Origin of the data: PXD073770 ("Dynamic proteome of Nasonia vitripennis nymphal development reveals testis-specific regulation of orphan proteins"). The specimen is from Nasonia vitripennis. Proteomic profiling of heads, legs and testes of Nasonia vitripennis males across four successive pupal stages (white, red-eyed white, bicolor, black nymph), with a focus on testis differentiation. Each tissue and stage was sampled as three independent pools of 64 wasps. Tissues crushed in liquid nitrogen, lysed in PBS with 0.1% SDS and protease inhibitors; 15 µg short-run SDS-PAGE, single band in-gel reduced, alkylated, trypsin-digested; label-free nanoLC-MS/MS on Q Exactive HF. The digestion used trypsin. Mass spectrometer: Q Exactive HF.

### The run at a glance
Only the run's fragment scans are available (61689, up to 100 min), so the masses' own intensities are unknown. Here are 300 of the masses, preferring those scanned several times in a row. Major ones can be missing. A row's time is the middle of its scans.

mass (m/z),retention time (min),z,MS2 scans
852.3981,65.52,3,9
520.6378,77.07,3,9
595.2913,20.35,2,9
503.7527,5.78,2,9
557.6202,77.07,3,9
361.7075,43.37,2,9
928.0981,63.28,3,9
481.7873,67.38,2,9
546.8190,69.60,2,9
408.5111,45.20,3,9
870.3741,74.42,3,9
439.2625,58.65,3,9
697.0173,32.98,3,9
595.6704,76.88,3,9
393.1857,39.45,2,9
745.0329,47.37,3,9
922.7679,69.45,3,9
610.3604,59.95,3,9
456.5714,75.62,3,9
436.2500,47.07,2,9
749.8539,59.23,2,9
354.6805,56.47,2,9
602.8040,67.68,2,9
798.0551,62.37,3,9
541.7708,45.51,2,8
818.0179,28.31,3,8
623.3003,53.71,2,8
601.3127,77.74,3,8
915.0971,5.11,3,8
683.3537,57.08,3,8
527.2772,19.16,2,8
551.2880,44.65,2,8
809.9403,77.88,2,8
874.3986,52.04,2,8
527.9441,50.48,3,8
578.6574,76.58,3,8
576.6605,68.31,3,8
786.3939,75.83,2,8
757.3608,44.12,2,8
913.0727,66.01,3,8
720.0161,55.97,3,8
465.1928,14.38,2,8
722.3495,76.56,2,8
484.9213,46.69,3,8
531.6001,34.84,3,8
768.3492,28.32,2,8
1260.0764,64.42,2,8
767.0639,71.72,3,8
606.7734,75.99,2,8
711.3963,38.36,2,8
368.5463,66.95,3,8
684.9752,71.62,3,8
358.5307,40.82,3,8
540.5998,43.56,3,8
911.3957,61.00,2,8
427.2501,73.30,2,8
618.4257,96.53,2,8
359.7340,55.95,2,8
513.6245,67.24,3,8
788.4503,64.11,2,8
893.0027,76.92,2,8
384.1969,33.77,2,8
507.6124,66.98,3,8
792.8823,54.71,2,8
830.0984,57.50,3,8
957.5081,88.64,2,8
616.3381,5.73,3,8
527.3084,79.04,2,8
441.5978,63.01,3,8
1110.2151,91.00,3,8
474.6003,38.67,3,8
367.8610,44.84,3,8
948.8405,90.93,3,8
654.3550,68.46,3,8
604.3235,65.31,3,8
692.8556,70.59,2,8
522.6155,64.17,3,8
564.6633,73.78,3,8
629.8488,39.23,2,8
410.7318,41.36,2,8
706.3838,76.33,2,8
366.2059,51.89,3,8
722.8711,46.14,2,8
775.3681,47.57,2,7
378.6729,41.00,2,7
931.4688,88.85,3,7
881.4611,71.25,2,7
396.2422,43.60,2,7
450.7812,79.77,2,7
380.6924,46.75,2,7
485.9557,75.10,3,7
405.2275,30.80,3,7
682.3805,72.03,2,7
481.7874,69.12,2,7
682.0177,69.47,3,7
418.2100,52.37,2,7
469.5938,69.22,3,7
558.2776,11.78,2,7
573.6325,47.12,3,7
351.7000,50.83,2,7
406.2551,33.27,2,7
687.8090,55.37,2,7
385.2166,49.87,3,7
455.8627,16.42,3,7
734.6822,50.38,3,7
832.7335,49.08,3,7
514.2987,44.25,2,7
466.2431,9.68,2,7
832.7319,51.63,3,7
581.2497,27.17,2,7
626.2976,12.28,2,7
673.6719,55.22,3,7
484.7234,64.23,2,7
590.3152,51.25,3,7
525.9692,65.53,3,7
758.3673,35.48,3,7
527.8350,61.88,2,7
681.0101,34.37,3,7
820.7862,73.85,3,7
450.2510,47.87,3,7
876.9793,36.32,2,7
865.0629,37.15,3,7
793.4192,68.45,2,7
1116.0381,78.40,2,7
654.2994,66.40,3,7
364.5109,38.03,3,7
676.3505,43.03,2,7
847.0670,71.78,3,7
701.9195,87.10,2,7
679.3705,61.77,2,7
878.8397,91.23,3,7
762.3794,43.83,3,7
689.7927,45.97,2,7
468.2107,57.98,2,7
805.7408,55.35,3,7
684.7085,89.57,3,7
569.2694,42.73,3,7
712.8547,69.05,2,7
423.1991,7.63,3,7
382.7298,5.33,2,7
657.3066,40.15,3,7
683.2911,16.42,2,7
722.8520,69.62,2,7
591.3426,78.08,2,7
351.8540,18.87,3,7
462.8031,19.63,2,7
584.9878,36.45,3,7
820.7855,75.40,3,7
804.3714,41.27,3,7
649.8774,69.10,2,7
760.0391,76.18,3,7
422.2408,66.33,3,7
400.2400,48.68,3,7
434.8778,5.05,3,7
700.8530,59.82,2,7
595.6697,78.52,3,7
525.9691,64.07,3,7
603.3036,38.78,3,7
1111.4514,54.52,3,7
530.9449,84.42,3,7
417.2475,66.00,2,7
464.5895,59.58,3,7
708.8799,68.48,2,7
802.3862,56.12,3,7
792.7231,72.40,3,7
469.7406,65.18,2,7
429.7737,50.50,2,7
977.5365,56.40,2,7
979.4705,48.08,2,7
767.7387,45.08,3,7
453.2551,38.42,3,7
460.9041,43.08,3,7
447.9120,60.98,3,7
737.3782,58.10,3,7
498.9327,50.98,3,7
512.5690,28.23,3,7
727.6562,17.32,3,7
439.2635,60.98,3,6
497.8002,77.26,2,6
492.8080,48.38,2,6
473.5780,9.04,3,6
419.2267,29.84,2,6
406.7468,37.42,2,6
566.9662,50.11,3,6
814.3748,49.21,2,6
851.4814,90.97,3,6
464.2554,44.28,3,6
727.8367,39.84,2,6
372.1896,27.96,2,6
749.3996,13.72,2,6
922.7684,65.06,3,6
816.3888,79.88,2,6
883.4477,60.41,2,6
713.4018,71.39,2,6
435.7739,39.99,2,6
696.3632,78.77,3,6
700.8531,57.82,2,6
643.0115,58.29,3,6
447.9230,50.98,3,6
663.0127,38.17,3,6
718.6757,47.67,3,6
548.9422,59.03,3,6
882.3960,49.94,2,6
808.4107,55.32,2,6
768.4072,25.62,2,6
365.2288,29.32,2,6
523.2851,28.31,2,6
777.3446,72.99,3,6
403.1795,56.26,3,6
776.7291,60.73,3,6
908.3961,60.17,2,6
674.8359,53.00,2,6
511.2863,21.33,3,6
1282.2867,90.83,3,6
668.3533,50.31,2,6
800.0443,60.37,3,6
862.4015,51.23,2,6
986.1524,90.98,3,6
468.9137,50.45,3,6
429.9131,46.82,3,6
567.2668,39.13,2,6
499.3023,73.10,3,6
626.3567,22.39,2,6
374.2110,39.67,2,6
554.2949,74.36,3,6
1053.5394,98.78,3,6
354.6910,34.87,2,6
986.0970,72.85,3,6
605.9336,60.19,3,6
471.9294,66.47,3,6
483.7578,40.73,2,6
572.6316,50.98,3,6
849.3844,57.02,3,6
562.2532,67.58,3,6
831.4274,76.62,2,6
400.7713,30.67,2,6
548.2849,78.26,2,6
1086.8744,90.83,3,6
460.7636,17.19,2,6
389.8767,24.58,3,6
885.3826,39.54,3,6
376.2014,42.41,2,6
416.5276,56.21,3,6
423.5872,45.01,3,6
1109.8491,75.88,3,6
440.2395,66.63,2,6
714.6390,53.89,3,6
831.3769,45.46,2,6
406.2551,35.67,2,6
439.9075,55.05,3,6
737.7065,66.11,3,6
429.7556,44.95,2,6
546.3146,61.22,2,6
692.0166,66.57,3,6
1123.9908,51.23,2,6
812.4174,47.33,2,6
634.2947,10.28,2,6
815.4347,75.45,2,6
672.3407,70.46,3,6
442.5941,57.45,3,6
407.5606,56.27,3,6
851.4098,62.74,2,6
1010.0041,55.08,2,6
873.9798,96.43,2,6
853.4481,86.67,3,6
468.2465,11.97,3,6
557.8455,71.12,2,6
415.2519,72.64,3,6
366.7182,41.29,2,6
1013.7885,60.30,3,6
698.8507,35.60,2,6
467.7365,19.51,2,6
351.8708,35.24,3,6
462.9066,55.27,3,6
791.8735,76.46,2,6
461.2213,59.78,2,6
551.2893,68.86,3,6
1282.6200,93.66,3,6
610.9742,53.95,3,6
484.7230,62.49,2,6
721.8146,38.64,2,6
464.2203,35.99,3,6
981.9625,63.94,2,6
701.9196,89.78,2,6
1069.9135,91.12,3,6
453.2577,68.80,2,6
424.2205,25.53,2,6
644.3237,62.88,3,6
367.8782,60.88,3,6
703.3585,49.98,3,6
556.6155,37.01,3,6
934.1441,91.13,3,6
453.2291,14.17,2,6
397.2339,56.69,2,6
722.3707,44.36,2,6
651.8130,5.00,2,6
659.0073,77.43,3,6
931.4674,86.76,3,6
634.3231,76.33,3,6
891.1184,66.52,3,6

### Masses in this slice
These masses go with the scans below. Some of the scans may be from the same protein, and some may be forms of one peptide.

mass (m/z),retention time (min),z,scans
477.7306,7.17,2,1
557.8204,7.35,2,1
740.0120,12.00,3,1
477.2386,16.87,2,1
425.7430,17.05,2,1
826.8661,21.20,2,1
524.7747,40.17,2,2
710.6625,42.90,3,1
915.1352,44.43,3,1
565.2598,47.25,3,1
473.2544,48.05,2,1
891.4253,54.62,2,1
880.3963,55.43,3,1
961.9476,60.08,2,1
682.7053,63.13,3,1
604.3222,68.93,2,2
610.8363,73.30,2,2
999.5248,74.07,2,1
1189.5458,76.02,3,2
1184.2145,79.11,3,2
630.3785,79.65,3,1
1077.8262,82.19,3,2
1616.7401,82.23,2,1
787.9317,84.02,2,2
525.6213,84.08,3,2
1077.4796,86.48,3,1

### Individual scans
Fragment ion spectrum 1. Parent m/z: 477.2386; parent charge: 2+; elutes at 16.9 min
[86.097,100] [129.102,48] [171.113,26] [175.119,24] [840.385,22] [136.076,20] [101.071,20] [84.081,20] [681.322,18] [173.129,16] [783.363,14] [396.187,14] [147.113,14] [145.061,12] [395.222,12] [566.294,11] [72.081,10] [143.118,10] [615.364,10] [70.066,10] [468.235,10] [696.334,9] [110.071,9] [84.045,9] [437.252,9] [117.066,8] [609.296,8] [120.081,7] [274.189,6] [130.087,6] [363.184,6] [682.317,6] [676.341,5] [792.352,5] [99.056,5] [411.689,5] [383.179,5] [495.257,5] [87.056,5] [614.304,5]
Matched peaks: [(84.081, "immonium K-NH3"), (86.097, "immonium L/I"), (87.056, "immonium N"), (117.066, "int GS-CO"), (120.081, "immonium F"), (129.102, "y1-H2O"), (130.087, "y1-NH3"), (143.118, "a2"), (145.061, "int GS"), (147.113, "y1"), (171.113, "b2"), (383.179, "y7-H2O^2"), (411.689, "y8-H2O^2"), (468.235, "precursor-H2O^2"), (495.257, "y4"), (609.296, "y5"), (696.334, "y6"), (783.363, "y7"), (840.385, "y8")]
Hits: {"LGSSNSNFK": "confident"}

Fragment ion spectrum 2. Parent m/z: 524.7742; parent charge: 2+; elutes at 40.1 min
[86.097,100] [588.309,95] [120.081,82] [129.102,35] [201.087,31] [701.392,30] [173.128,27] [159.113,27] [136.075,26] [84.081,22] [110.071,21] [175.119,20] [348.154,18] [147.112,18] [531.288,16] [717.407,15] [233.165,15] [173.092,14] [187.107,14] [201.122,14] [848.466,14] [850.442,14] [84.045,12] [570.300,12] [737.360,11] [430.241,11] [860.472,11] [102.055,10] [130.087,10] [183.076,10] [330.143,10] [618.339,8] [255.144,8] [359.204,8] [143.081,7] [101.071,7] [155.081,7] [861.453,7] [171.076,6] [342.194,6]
Matched peaks: [(84.045, "immonium E-H2O"), (86.097, "immonium L/I"), (102.055, "a1"), (120.081, "immonium F"), (173.092, "a2"), (175.119, "y1"), (183.076, "b2-H2O"), (201.087, "b2"), (255.144, "y2-NH3"), (330.143, "b3-H2O"), (342.194, "y7-H2O^2"), (348.154, "b3"), (430.241, "y4"), (531.288, "y5"), (570.300, "y6-H2O"), (588.309, "y6"), (701.392, "y7"), (848.466, "y8")]
Hits: {"EAFLGTSAPR": "confident"}

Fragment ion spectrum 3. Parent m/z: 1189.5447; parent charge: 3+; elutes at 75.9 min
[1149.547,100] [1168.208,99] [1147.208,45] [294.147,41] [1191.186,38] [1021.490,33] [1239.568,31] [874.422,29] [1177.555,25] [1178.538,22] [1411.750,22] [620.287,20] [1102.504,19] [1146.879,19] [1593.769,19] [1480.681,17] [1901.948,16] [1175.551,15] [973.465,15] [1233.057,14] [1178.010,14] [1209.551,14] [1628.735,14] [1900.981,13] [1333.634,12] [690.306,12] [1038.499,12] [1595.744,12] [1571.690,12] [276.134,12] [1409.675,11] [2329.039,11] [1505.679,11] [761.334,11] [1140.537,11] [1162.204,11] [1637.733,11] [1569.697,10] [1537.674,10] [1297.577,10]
Matched peaks: [(276.134, "y2-H2O"), (294.147, "y2"), (620.287, "y10^2"), (690.306, "b5"), (761.334, "b6"), (874.422, "b7"), (973.465, "y8"), (1021.490, "b8"), (1102.504, "y9"), (1149.547, "b9"), (1168.208, "precursor-CH4SO^3"), (1209.551, "y21^2"), (1233.057, "b21^2"), (1239.568, "y10"), (1297.577, "b22^2"), (1333.634, "b11"), (1409.675, "y12"), (1480.681, "b12"), (1569.697, "y13"), (1571.690, "b27-H2O^2"), (1593.769, "b13"), (1628.735, "b28-NH3^2")]
Hits: {"FRC[Carbamidomethyl]PEALFQPSFLGM[Oxidation]EAC[Carbamidomethyl]GIHETTYNSIM[Oxidation]K": "probable"}

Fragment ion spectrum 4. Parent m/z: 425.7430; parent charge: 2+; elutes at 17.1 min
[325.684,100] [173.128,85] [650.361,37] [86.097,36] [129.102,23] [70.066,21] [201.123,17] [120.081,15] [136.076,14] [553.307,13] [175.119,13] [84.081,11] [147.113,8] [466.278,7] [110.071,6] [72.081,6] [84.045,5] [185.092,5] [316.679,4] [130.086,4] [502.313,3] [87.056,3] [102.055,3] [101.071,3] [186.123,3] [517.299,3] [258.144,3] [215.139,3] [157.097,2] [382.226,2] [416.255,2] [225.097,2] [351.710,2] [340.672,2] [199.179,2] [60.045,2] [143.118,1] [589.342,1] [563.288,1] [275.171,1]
Matched peaks: [(60.045, "a1"), (70.066, "immonium P"), (84.081, "immonium K-NH3"), (86.097, "immonium L/I"), (136.076, "immonium Y"), (157.097, "int PS-CO"), (173.128, "a2"), (175.119, "y1"), (185.092, "int PS"), (201.123, "b2"), (316.679, "y5-H2O^2"), (325.684, "y5^2"), (382.226, "y6^2"), (466.278, "y3"), (553.307, "y4"), (650.361, "y5")]
Hits: {"SLPSYKR": "likely"}

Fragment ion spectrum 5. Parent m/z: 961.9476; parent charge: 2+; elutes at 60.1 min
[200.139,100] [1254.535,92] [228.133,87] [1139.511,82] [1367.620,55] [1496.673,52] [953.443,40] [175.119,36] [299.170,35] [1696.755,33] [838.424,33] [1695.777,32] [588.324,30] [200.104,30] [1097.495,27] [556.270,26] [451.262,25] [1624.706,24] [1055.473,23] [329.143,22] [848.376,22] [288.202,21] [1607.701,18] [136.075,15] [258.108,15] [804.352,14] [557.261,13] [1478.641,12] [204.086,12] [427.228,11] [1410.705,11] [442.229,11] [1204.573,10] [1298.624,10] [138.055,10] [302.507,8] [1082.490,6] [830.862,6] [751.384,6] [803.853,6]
Matched peaks: [(136.075, "immonium Y"), (175.119, "y1"), (200.104, "int AQ"), (200.139, "a2"), (228.133, "b2"), (258.108, "int QE"), (288.202, "y2"), (299.170, "b3"), (329.143, "int AQE"), (427.228, "b4"), (442.229, "int IAQE"), (451.262, "y3"), (556.270, "b5"), (588.324, "y4"), (751.384, "y5"), (803.853, "y13-H2O^2"), (804.352, "y13-NH3^2"), (838.424, "y6"), (848.376, "y14^2"), (953.443, "y7"), (1082.490, "y8"), (1139.511, "y9"), (1254.535, "y10"), (1367.620, "y11"), (1478.641, "y12-H2O"), (1496.673, "y12"), (1607.701, "y13-NH3"), (1624.706, "y13"), (1695.777, "y14")]
Hits: {"NIAQELDGEDSYHYLR": "confident"}

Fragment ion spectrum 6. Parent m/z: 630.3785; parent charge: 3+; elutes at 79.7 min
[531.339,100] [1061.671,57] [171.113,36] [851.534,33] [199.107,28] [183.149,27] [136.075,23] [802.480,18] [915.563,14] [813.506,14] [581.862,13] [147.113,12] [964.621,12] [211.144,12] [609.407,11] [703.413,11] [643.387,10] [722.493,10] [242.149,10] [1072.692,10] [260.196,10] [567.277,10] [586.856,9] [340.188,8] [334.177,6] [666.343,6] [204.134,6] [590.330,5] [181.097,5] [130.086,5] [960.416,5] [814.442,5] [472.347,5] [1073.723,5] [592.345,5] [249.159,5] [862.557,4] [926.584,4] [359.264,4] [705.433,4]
Matched peaks: nothing assigned
Hits: no reliable match

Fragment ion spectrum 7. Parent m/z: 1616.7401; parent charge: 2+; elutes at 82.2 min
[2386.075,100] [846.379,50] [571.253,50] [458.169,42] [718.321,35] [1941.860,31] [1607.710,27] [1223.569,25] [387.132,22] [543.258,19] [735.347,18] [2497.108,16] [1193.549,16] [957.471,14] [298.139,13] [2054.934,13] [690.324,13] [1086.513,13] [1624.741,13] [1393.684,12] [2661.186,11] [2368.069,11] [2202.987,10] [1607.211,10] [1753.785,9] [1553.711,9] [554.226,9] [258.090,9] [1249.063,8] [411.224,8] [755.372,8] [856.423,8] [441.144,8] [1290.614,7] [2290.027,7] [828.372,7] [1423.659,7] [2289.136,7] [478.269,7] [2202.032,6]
Matched peaks: [(258.090, "b2"), (298.139, "int PEA"), (387.132, "b3"), (411.224, "int PEAL"), (458.169, "b4"), (478.269, "y4"), (543.258, "a5"), (571.253, "b5"), (690.324, "a6"), (718.321, "b6"), (755.372, "y6"), (828.372, "b7-H2O"), (846.379, "b7"), (856.423, "y7"), (957.471, "y8"), (1086.513, "y9"), (1193.549, "y21^2"), (1223.569, "y10"), (1249.063, "y22-NH3^2"), (1290.614, "b11"), (1393.684, "y12"), (1553.711, "y13"), (1607.211, "precursor-H2O^2"), (1607.710, "b14"), (1624.741, "y14"), (1753.785, "y15"), (1941.860, "y17"), (2054.934, "y18"), (2368.069, "y21-H2O"), (2386.075, "y21"), (2497.108, "y22-NH3"), (2661.186, "y23")]
Hits: {"C[Carbamidomethyl]PEALFQPSFLGMEAC[Carbamidomethyl]GIHETTYNSIMK selected as M+1": "confident"}

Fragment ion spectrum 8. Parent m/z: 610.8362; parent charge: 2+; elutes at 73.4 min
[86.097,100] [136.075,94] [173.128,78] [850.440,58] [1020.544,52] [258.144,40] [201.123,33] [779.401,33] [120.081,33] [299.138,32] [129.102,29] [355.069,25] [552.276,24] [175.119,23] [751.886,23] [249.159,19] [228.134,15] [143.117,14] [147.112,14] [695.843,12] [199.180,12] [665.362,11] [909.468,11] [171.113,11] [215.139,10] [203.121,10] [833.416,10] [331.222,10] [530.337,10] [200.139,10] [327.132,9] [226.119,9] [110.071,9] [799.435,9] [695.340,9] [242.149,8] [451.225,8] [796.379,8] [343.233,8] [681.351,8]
Matched peaks: [(86.097, "immonium L/I"), (120.081, "immonium F"), (143.117, "int LG-CO"), (171.113, "int LG"), (173.128, "a2"), (175.119, "y1"), (200.139, "int NL-CO"), (201.123, "b2"), (215.139, "int LT"), (228.134, "int NL"), (242.149, "int GLA"), (258.144, "b3"), (451.225, "y3"), (552.276, "y4"), (665.362, "y5"), (779.401, "y6"), (833.416, "y7-NH3"), (850.440, "y7"), (1020.544, "y9")]
Hits: {"SLGLANLTFER": "confident"}

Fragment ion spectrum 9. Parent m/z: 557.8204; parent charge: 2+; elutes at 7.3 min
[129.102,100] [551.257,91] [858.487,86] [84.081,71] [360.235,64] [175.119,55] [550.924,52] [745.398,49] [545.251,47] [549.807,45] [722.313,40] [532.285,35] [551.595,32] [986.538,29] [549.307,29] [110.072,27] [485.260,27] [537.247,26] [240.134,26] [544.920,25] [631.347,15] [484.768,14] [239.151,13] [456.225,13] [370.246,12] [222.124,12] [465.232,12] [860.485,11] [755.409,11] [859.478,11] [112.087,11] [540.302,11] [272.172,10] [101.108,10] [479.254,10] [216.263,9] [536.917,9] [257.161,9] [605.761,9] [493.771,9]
Matched peaks: [(84.081, "immonium K-NH3"), (101.108, "a1"), (112.087, "immonium R-NH3"), (175.119, "y1"), (239.151, "b2-H2O"), (240.134, "b2-NH3"), (257.161, "b2"), (360.235, "y3"), (370.246, "b3"), (484.768, "y9-H2O^2"), (485.260, "y9-NH3^2"), (493.771, "y9^2"), (532.285, "y5"), (549.307, "precursor-NH3^2"), (631.347, "y6"), (745.398, "y7"), (755.409, "b7"), (858.487, "y8"), (986.538, "y9")]
Hits: {"KQINVGDKGR": "confident"}

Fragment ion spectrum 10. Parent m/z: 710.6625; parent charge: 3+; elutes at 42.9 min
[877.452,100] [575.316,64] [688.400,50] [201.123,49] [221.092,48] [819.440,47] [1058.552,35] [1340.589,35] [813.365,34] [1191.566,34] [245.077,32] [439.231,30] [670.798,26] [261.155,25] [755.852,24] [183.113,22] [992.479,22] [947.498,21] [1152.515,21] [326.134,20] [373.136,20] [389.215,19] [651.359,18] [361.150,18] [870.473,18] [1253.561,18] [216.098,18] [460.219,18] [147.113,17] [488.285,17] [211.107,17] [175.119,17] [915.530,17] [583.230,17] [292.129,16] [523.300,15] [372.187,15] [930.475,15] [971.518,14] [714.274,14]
Matched peaks: [(175.119, "y1"), (221.092, "b2"), (292.129, "b3"), (439.231, "y7^2"), (523.300, "y4"), (651.359, "y5"), (670.798, "y11^2"), (755.852, "y13^2"), (813.365, "y14^2"), (877.452, "y7"), (992.479, "y8"), (1152.515, "y9"), (1253.561, "y10"), (1340.589, "y11")]
Hits: {"YGANVDGISTC[Carbamidomethyl]DPEQYGKR": "probable"}

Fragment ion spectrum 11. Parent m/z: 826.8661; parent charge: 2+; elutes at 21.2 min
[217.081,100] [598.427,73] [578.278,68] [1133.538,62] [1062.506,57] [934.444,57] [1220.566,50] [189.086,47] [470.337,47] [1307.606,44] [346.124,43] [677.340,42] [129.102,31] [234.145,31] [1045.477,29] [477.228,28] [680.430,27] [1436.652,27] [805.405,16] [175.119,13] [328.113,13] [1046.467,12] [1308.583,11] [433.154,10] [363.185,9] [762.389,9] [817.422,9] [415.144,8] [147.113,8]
Matched peaks: [(129.102, "y1-H2O"), (147.113, "y1"), (189.086, "a2"), (217.081, "b2"), (234.145, "y2"), (328.113, "b3-H2O"), (346.124, "b3"), (363.185, "y3"), (415.144, "b4-H2O"), (433.154, "b4"), (477.228, "y4"), (578.278, "y5"), (677.340, "y6"), (805.405, "y7"), (934.444, "y8"), (1045.477, "y9-NH3"), (1062.506, "y9"), (1133.538, "y10"), (1220.566, "y11"), (1307.606, "y12"), (1436.652, "y13")]
Hits: {"SEESSAQEQVTNESK": "confident"}

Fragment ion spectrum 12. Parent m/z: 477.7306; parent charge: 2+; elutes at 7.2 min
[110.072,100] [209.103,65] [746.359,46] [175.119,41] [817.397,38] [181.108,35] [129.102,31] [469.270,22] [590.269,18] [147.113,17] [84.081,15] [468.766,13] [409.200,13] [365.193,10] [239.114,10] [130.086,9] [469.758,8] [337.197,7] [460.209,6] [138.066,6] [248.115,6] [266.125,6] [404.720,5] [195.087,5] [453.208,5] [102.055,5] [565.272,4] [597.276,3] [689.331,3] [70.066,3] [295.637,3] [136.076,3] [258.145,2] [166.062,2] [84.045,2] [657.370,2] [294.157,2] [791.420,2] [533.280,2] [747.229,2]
Matched peaks: [(110.072, "immonium H"), (136.076, "immonium Y"), (175.119, "y1"), (181.108, "a2"), (209.103, "b2"), (248.115, "b3-H2O"), (266.125, "b3"), (294.157, "int GVH"), (295.637, "y4^2"), (337.197, "a4"), (365.193, "b4"), (409.200, "y7^2"), (453.208, "y3"), (590.269, "y4"), (689.331, "y5"), (746.359, "y6"), (817.397, "y7")]
Hits: {"HAGVHYDR": "confident"}

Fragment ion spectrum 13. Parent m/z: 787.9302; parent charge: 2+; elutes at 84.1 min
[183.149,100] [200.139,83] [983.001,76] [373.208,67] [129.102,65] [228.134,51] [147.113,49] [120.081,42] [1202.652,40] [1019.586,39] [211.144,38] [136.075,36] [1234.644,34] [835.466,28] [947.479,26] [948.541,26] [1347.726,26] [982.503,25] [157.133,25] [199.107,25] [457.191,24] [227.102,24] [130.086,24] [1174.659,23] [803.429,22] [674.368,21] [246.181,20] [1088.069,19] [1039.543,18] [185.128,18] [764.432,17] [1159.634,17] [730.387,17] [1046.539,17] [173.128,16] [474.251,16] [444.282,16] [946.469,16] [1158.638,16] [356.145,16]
Matched peaks: [(120.081, "immonium F"), (129.102, "y1-H2O"), (130.086, "y1-NH3"), (147.113, "y1"), (199.107, "b2"), (356.145, "int PEE"), (457.191, "b4"), (764.432, "y7"), (835.466, "y8"), (948.541, "y9"), (1019.586, "y10")]
Hits: {"TPEEVALATAFNALK": "probable"}

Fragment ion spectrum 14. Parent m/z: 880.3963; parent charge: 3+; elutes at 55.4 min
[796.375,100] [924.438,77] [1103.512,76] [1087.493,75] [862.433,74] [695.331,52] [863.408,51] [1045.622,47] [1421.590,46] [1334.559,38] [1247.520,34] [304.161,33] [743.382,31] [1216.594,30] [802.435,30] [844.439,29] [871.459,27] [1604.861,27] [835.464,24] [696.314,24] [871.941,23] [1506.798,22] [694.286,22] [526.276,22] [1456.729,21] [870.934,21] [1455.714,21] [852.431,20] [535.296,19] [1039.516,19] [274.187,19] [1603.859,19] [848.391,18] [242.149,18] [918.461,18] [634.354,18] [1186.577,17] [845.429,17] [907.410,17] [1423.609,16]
Matched peaks: [(274.187, "y2"), (535.296, "y4"), (695.331, "y5"), (743.382, "b6"), (796.375, "y6"), (844.439, "b7"), (848.391, "b15-H2O^2"), (907.410, "y7-NH3"), (924.438, "y7"), (1087.493, "y8"), (1103.512, "b10"), (1216.594, "b11"), (1247.520, "y9"), (1334.559, "y10"), (1421.590, "y11")]
Hits: {"KC[Carbamidomethyl]INNLTSGDISSC[Carbamidomethyl]YQTC[Carbamidomethyl]NFVR selected as M+2": "confident"}

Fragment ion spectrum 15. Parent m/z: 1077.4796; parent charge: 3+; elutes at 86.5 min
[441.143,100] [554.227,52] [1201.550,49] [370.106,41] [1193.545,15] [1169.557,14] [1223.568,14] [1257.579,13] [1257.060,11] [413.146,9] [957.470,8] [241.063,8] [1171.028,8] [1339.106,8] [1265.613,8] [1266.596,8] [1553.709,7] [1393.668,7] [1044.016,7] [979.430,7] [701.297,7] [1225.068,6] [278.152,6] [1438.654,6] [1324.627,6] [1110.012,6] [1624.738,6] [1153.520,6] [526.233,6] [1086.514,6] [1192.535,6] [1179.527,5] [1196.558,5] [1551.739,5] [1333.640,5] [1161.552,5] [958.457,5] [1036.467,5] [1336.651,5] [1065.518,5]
Matched peaks: [(241.063, "b2"), (278.152, "y2"), (370.106, "b3"), (413.146, "a4"), (441.143, "b4"), (526.233, "a5"), (554.227, "b5"), (701.297, "b6"), (957.470, "y8"), (979.430, "y17^2"), (1086.514, "y9"), (1192.535, "y21-H2O^2"), (1201.550, "y21^2"), (1223.568, "y10"), (1257.060, "y22-NH3^2"), (1336.651, "y11"), (1339.106, "y23^2"), (1393.668, "y12"), (1553.709, "y13"), (1624.738, "y14")]
Hits: {"C[Pyro-carbamidomethyl]PEALFQPSFLGM[Oxidation]EAC[Carbamidomethyl]GIHETTYNSIMK": "likely"}

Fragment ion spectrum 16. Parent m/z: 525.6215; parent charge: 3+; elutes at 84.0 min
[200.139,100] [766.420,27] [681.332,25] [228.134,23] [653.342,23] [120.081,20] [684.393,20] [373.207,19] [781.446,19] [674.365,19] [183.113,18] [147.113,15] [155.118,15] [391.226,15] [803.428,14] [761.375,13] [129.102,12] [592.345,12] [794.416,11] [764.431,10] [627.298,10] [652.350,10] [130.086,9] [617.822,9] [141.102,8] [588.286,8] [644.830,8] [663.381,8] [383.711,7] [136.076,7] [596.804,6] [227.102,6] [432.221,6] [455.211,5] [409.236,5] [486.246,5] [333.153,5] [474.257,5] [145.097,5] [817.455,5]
Matched peaks: [(120.081, "immonium F"), (129.102, "y1-H2O"), (130.086, "y1-NH3"), (147.113, "y1"), (409.236, "y8-H2O^2"), (592.345, "y5"), (627.298, "b6"), (663.381, "y6"), (764.431, "y7"), (817.455, "y8-H2O")]
Hits: {"TPEEVALATAFNALK": "probable"}

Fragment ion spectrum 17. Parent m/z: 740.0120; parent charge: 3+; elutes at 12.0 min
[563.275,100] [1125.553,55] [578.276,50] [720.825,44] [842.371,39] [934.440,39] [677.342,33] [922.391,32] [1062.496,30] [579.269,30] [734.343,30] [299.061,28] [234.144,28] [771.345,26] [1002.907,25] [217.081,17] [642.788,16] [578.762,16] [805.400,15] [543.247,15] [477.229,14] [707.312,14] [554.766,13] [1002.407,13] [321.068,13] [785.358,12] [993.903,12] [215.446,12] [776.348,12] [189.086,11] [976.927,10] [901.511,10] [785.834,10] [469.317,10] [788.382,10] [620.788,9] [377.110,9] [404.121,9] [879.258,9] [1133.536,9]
Compared with scan 11, the neutral mass is about 565.30 Da heavier. Shared peaks include scan 11's y2, y4, y5, y6, y7, y8, y9 and y10.
Matched peaks: [(234.144, "y2"), (477.229, "y4"), (543.247, "b10^2"), (578.276, "y5"), (578.762, "b11^2"), (642.788, "b12^2"), (677.342, "y6"), (707.312, "b13^2"), (734.343, "precursor-NH3^3"), (771.345, "b14^2"), (788.382, "y7-NH3"), (805.400, "y7"), (934.440, "y8"), (976.927, "y18^2"), (1062.496, "y9"), (1133.536, "y10")]
Hits: {"HKDGKSEESSAQEQVTNESK": "probable"}

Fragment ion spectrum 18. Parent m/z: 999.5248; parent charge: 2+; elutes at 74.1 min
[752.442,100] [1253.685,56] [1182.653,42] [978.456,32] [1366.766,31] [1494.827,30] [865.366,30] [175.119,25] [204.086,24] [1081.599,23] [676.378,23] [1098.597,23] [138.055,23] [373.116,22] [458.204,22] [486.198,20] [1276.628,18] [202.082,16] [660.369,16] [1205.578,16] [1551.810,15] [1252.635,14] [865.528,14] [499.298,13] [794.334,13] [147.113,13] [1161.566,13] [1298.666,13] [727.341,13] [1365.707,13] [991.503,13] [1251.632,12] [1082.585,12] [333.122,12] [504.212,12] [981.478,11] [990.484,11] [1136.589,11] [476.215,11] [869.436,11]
Matched peaks: [(175.119, "y1"), (373.116, "b3-H2O"), (476.215, "a4"), (486.198, "b4-H2O"), (499.298, "y4"), (504.212, "b4"), (727.341, "b6-H2O"), (752.442, "y7"), (865.528, "y8"), (1081.599, "y10"), (1182.653, "y11"), (1253.685, "y12"), (1366.766, "y13"), (1494.827, "y14")]
Hits: {"EM[Oxidation]NIQLATSEIPGVNPIR": "confident"}

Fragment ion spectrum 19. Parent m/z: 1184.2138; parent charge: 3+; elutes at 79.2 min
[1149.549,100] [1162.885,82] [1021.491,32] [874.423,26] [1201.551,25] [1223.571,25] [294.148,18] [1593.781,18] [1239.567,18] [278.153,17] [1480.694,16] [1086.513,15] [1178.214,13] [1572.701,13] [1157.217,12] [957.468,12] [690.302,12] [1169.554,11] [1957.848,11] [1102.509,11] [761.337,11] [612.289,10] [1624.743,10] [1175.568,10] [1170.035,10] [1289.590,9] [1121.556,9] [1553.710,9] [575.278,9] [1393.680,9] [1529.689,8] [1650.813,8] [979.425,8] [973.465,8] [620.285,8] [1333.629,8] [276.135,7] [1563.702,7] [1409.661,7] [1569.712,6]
Relative to scan 3, this peptide measures about 15.99 Da lighter. Recurring here: scan 3's b5, b6, b7, b8, b9, b11, b12 and b13. Moved by the same mass, divided by the ion's charge: scan 3's y2 to 278.153, y8 to 957.468, y9 to 1086.513, y10 to 1223.571, y10^2 to 612.289.
Matched peaks: [(276.135, "int FQ"), (278.153, "y2"), (575.278, "b9^2"), (612.289, "y10^2"), (690.302, "b5"), (761.337, "b6"), (874.423, "b7"), (957.468, "y8"), (979.425, "y17^2"), (1021.491, "b8"), (1086.513, "y9"), (1121.556, "a9"), (1149.549, "b9"), (1162.885, "precursor-CH4SO^3"), (1178.214, "precursor-H2O^3"), (1201.551, "y21^2"), (1223.571, "y10"), (1333.629, "b11"), (1393.680, "y12"), (1480.694, "b12"), (1553.710, "y13"), (1593.781, "b13"), (1624.743, "y14"), (1650.813, "b14"), (1957.848, "y17")]
Hits: {"FRC[Carbamidomethyl]PEALFQPSFLGM[Oxidation]EAC[Carbamidomethyl]GIHETTYNSIMK": "possible", "FRC[Carbamidomethyl]PEALFQPSFLGMEAC[Carbamidomethyl]GIHETTYNSIM[Oxidation]K": "unlikely"}

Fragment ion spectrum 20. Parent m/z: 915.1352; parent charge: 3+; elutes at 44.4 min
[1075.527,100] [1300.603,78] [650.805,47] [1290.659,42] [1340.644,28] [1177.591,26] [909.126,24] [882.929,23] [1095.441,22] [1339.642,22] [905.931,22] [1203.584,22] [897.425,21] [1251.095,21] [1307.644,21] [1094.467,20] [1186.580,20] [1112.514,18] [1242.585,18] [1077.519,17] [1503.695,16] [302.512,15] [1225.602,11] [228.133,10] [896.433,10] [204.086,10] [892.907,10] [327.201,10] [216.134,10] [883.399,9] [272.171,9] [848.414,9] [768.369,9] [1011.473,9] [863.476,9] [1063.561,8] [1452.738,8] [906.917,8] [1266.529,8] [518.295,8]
Matched peaks: [(216.134, "int SK"), (228.133, "int IN"), (327.201, "int KPT"), (518.295, "y4"), (848.414, "b7"), (909.126, "precursor-NH3^3"), (1011.473, "b8"), (1075.527, "y9"), (1112.514, "b9"), (1177.591, "y20-H2O^2"), (1186.580, "y20^2"), (1225.602, "b10"), (1242.585, "y21-NH3^2"), (1251.095, "y21^2"), (1290.659, "y11"), (1307.644, "y22^2"), (1339.642, "b11"), (1340.644, "b11+i"), (1452.738, "b12")]
Hits: {"KLEESFNYTINISKPTETEKNEK selected as M+1": "confident"}

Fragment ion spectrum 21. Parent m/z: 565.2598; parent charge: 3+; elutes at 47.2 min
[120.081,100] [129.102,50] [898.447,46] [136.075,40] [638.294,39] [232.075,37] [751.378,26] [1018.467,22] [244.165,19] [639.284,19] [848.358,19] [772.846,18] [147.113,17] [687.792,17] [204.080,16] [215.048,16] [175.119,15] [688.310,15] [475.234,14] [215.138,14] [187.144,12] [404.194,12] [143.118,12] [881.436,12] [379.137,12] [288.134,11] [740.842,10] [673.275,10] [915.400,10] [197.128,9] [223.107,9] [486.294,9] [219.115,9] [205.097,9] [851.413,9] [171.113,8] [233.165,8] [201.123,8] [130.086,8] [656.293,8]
Matched peaks: [(120.081, "immonium F"), (136.075, "immonium Y"), (175.119, "y1"), (205.097, "b2"), (639.284, "y5"), (687.792, "y11^2"), (772.846, "y13^2")]
Hits: {"FGIDDVDYKESM[Oxidation]TR selected as M+2": "likely"}

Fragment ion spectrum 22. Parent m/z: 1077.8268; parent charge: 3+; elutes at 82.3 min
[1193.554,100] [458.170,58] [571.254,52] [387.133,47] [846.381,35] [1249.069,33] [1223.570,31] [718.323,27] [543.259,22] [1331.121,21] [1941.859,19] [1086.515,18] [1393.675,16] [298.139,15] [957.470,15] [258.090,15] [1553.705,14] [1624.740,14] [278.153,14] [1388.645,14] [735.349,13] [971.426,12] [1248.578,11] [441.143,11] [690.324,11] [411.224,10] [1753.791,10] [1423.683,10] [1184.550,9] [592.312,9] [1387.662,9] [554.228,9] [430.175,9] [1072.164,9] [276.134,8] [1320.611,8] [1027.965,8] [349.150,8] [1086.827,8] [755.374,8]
Matched peaks: [(258.090, "b2"), (276.134, "int FQ"), (278.153, "y2"), (298.139, "int PEA"), (387.133, "b3"), (411.224, "int PEAL"), (430.175, "a4"), (458.170, "b4"), (543.259, "a5"), (571.254, "b5"), (592.312, "y5"), (690.324, "a6"), (718.323, "b6"), (755.374, "y6"), (846.381, "b7"), (957.470, "y8"), (971.426, "y17^2"), (1027.965, "y18^2"), (1086.515, "y9"), (1184.550, "y21-H2O^2"), (1193.554, "y21^2"), (1223.570, "y10"), (1248.578, "y22-H2O^2"), (1249.069, "y22-NH3^2"), (1331.121, "y23^2"), (1387.662, "y24^2"), (1393.675, "y12"), (1553.705, "y13"), (1624.740, "y14"), (1753.791, "y15"), (1941.859, "y17")]
Hits: {"C[Carbamidomethyl]PEALFQPSFLGMEAC[Carbamidomethyl]GIHETTYNSIMK": "confident"}

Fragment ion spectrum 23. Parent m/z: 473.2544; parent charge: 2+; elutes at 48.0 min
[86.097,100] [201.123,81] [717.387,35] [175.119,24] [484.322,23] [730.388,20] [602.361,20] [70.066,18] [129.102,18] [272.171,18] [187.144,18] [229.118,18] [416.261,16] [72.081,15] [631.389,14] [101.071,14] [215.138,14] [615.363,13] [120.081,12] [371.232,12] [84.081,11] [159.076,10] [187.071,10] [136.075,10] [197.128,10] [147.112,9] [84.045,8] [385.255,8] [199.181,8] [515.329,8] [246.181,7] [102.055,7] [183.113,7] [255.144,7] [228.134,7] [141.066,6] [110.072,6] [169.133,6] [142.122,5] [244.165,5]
Matched peaks: [(72.081, "immonium V"), (84.045, "immonium Q-NH3"), (86.097, "immonium L/I"), (101.071, "immonium Q"), (175.119, "y1"), (201.123, "a2"), (229.118, "b2"), (416.261, "y3"), (515.329, "y4"), (602.361, "y5"), (717.387, "y6")]
Hits: {"DLDSVIQR": "confident"}

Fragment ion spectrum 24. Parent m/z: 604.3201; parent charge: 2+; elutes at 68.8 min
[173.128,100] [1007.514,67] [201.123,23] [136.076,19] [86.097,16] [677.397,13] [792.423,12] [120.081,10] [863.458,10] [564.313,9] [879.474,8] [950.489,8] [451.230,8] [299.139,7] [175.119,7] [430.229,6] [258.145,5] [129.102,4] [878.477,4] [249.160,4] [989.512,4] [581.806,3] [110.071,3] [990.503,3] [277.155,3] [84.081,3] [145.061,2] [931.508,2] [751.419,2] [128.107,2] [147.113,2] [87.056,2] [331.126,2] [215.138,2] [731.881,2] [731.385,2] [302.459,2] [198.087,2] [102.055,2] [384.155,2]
Matched peaks: [(86.097, "immonium L/I"), (102.055, "immonium E"), (120.081, "immonium F"), (145.061, "int GS"), (173.128, "a2"), (175.119, "y1"), (201.123, "b2"), (258.145, "b3"), (331.126, "int GSAD"), (451.230, "y3"), (564.313, "y4"), (677.397, "y5"), (792.423, "y6"), (863.458, "y7"), (950.489, "y8"), (989.512, "y9-H2O"), (1007.514, "y9")]
Hits: {"SIGSADLLFER": "confident"}

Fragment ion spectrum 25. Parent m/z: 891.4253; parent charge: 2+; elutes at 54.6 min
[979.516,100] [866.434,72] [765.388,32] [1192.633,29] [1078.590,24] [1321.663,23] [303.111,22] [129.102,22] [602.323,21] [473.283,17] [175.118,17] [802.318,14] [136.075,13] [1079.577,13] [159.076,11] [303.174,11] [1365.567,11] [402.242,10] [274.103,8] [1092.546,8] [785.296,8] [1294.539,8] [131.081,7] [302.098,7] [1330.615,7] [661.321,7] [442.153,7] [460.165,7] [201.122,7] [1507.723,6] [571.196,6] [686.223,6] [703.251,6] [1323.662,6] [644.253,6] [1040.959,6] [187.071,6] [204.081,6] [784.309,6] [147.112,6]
Matched peaks: [(131.081, "a2"), (136.075, "immonium Y"), (159.076, "b2"), (175.118, "y1"), (187.071, "int AD"), (274.103, "b3"), (302.098, "int DGE"), (303.174, "y2"), (402.242, "y3"), (442.153, "b5-H2O"), (460.165, "b5"), (473.283, "y4"), (571.196, "b6-H2O"), (602.323, "y5"), (686.223, "b7-NH3"), (703.251, "b7"), (765.388, "y6"), (784.309, "b8-H2O"), (785.296, "b8-NH3"), (802.318, "b8"), (866.434, "y7"), (979.516, "y8"), (1078.590, "y9"), (1192.633, "y10"), (1321.663, "y11"), (1507.723, "y13")]
Hits: {"SADGEENVLTYEAVQR selected as M+1": "confident"}

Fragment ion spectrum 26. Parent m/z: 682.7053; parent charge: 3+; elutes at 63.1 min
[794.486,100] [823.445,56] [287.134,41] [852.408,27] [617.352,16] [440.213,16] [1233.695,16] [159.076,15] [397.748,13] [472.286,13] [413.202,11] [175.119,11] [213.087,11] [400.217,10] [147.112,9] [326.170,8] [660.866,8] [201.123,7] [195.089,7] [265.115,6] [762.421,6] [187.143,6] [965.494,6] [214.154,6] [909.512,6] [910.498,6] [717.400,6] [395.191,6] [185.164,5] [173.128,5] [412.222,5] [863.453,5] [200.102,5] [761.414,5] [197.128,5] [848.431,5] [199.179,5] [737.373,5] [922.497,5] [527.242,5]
Matched peaks: nothing assigned
Hits: unidentified

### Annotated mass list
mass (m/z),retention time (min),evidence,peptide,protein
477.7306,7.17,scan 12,HAGVHYDR,RRM domain-containing protein (A0A7M6UUY5)
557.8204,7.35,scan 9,KQINVGDKGR,Translin-associated protein X (A0A7M7GDN6)
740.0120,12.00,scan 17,HKDGKSEESSAQEQVTNESK,Uncharacterized protein (A0A7M7QPD5)
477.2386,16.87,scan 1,LGSSNSNFK,RRM domain-containing protein (A0A7M6UUY5)
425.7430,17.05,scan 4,SLPSYKR (uncertain),"RRM domain-containing protein (A0A7M6UUY5), if the peptide is right"
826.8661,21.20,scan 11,SEESSAQEQVTNESK,Uncharacterized protein (A0A7M7QPD5)
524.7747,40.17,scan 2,EAFLGTSAPR,RRM domain-containing protein (A0A7M6UUY5)
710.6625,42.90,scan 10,YGANVDGISTC[Carbamidomethyl]DPEQYGKR,1-phosphatidylinositol-5-phosphate 4-kinase (A0A7M7QKA1)
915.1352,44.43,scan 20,KLEESFNYTINISKPTETEKNEK selected as M+1,Translin-associated protein X (A0A7M7GDN6)
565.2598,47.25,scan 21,FGIDDVDYKESM[Oxidation]TR selected as M+2 (uncertain),"1-phosphatidylinositol-5-phosphate 4-kinase (A0A7M7QKA1), if the peptide is right"
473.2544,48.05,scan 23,DLDSVIQR,Deoxyribonuclease TATDN1 (A0A7M7HCG4)
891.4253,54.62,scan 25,SADGEENVLTYEAVQR selected as M+1,Uncharacterized protein (A0A7M7QPD5)
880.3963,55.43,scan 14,KC[Carbamidomethyl]INNLTSGDISSC[Carbamidomethyl]YQTC[Carbamidomethyl]NFVR selected as M+2,Translin-associated protein X (A0A7M7GDN6)
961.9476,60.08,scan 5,NIAQELDGEDSYHYLR,Translin-associated protein X (A0A7M7GDN6)
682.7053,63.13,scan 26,no label,-
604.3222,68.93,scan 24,SIGSADLLFER,RRM domain-containing protein (A0A7M6UUY5)
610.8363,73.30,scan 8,SLGLANLTFER,a variant or close relative of RRM domain-containing protein (A0A7M6UUY5)
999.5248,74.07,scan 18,EM[Oxidation]NIQLATSEIPGVNPIR,RRM domain-containing protein (A0A7M6UUY5)
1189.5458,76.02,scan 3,FRC[Carbamidomethyl]PEALFQPSFLGM[Oxidation]EAC[Carbamidomethyl]GIHETTYNSIM[Oxidation]K,Actin (K7J5G7)
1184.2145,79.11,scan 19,FRC[Carbamidomethyl]PEALFQPSFLGM[Oxidation]EAC[Carbamidomethyl]GIHETTYNSIMK (site uncertain),Actin (K7J5G7)
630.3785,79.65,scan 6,no label,-
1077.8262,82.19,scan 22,C[Carbamidomethyl]PEALFQPSFLGMEAC[Carbamidomethyl]GIHETTYNSIMK,Actin (K7J5G7)
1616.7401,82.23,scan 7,C[Carbamidomethyl]PEALFQPSFLGMEAC[Carbamidomethyl]GIHETTYNSIMK selected as M+1,Actin (K7J5G7)
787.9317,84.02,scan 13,TPEEVALATAFNALK,Deoxyribonuclease TATDN1 (A0A7M7HCG4)
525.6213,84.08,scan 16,TPEEVALATAFNALK,Deoxyribonuclease TATDN1 (A0A7M7HCG4)
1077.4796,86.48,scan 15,C[Pyro-carbamidomethyl]PEALFQPSFLGM[Oxidation]EAC[Carbamidomethyl]GIHETTYNSIMK (uncertain),"Actin (K7J5G7), if the peptide is right"

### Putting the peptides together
- Scans 1, 2, 8, 12, 18 and 24: 6 peptides of RRM domain-containing protein (A0A7M6UUY5) or of its close relatives. Scan 4 may belong here too.
- Scans 3, 7, 19 and 22: 2 peptides of Actin (100116604, K7J5G7). These scans cover residues 256-285 of its 376 residues. Scan 15 may belong here too.
- Scans 5, 9, 14 and 20: 4 peptides of Translin-associated protein X (A0A7M7GDN6). These scans cover residues 23-32, 113-128, 157-179 and 233-254 of its 326 residues.
- Scans 11, 17 and 25: 3 peptides of Uncharacterized protein (100123718, A0A7M7QPD5). These scans cover residues 122-141 and 144-159 of its 356 residues.
- Scans 13, 16 and 23: 2 peptides of Deoxyribonuclease TATDN1 (100116497, A0A7M7HCG4). These scans cover residues 41-48 and 289-303 of its 309 residues.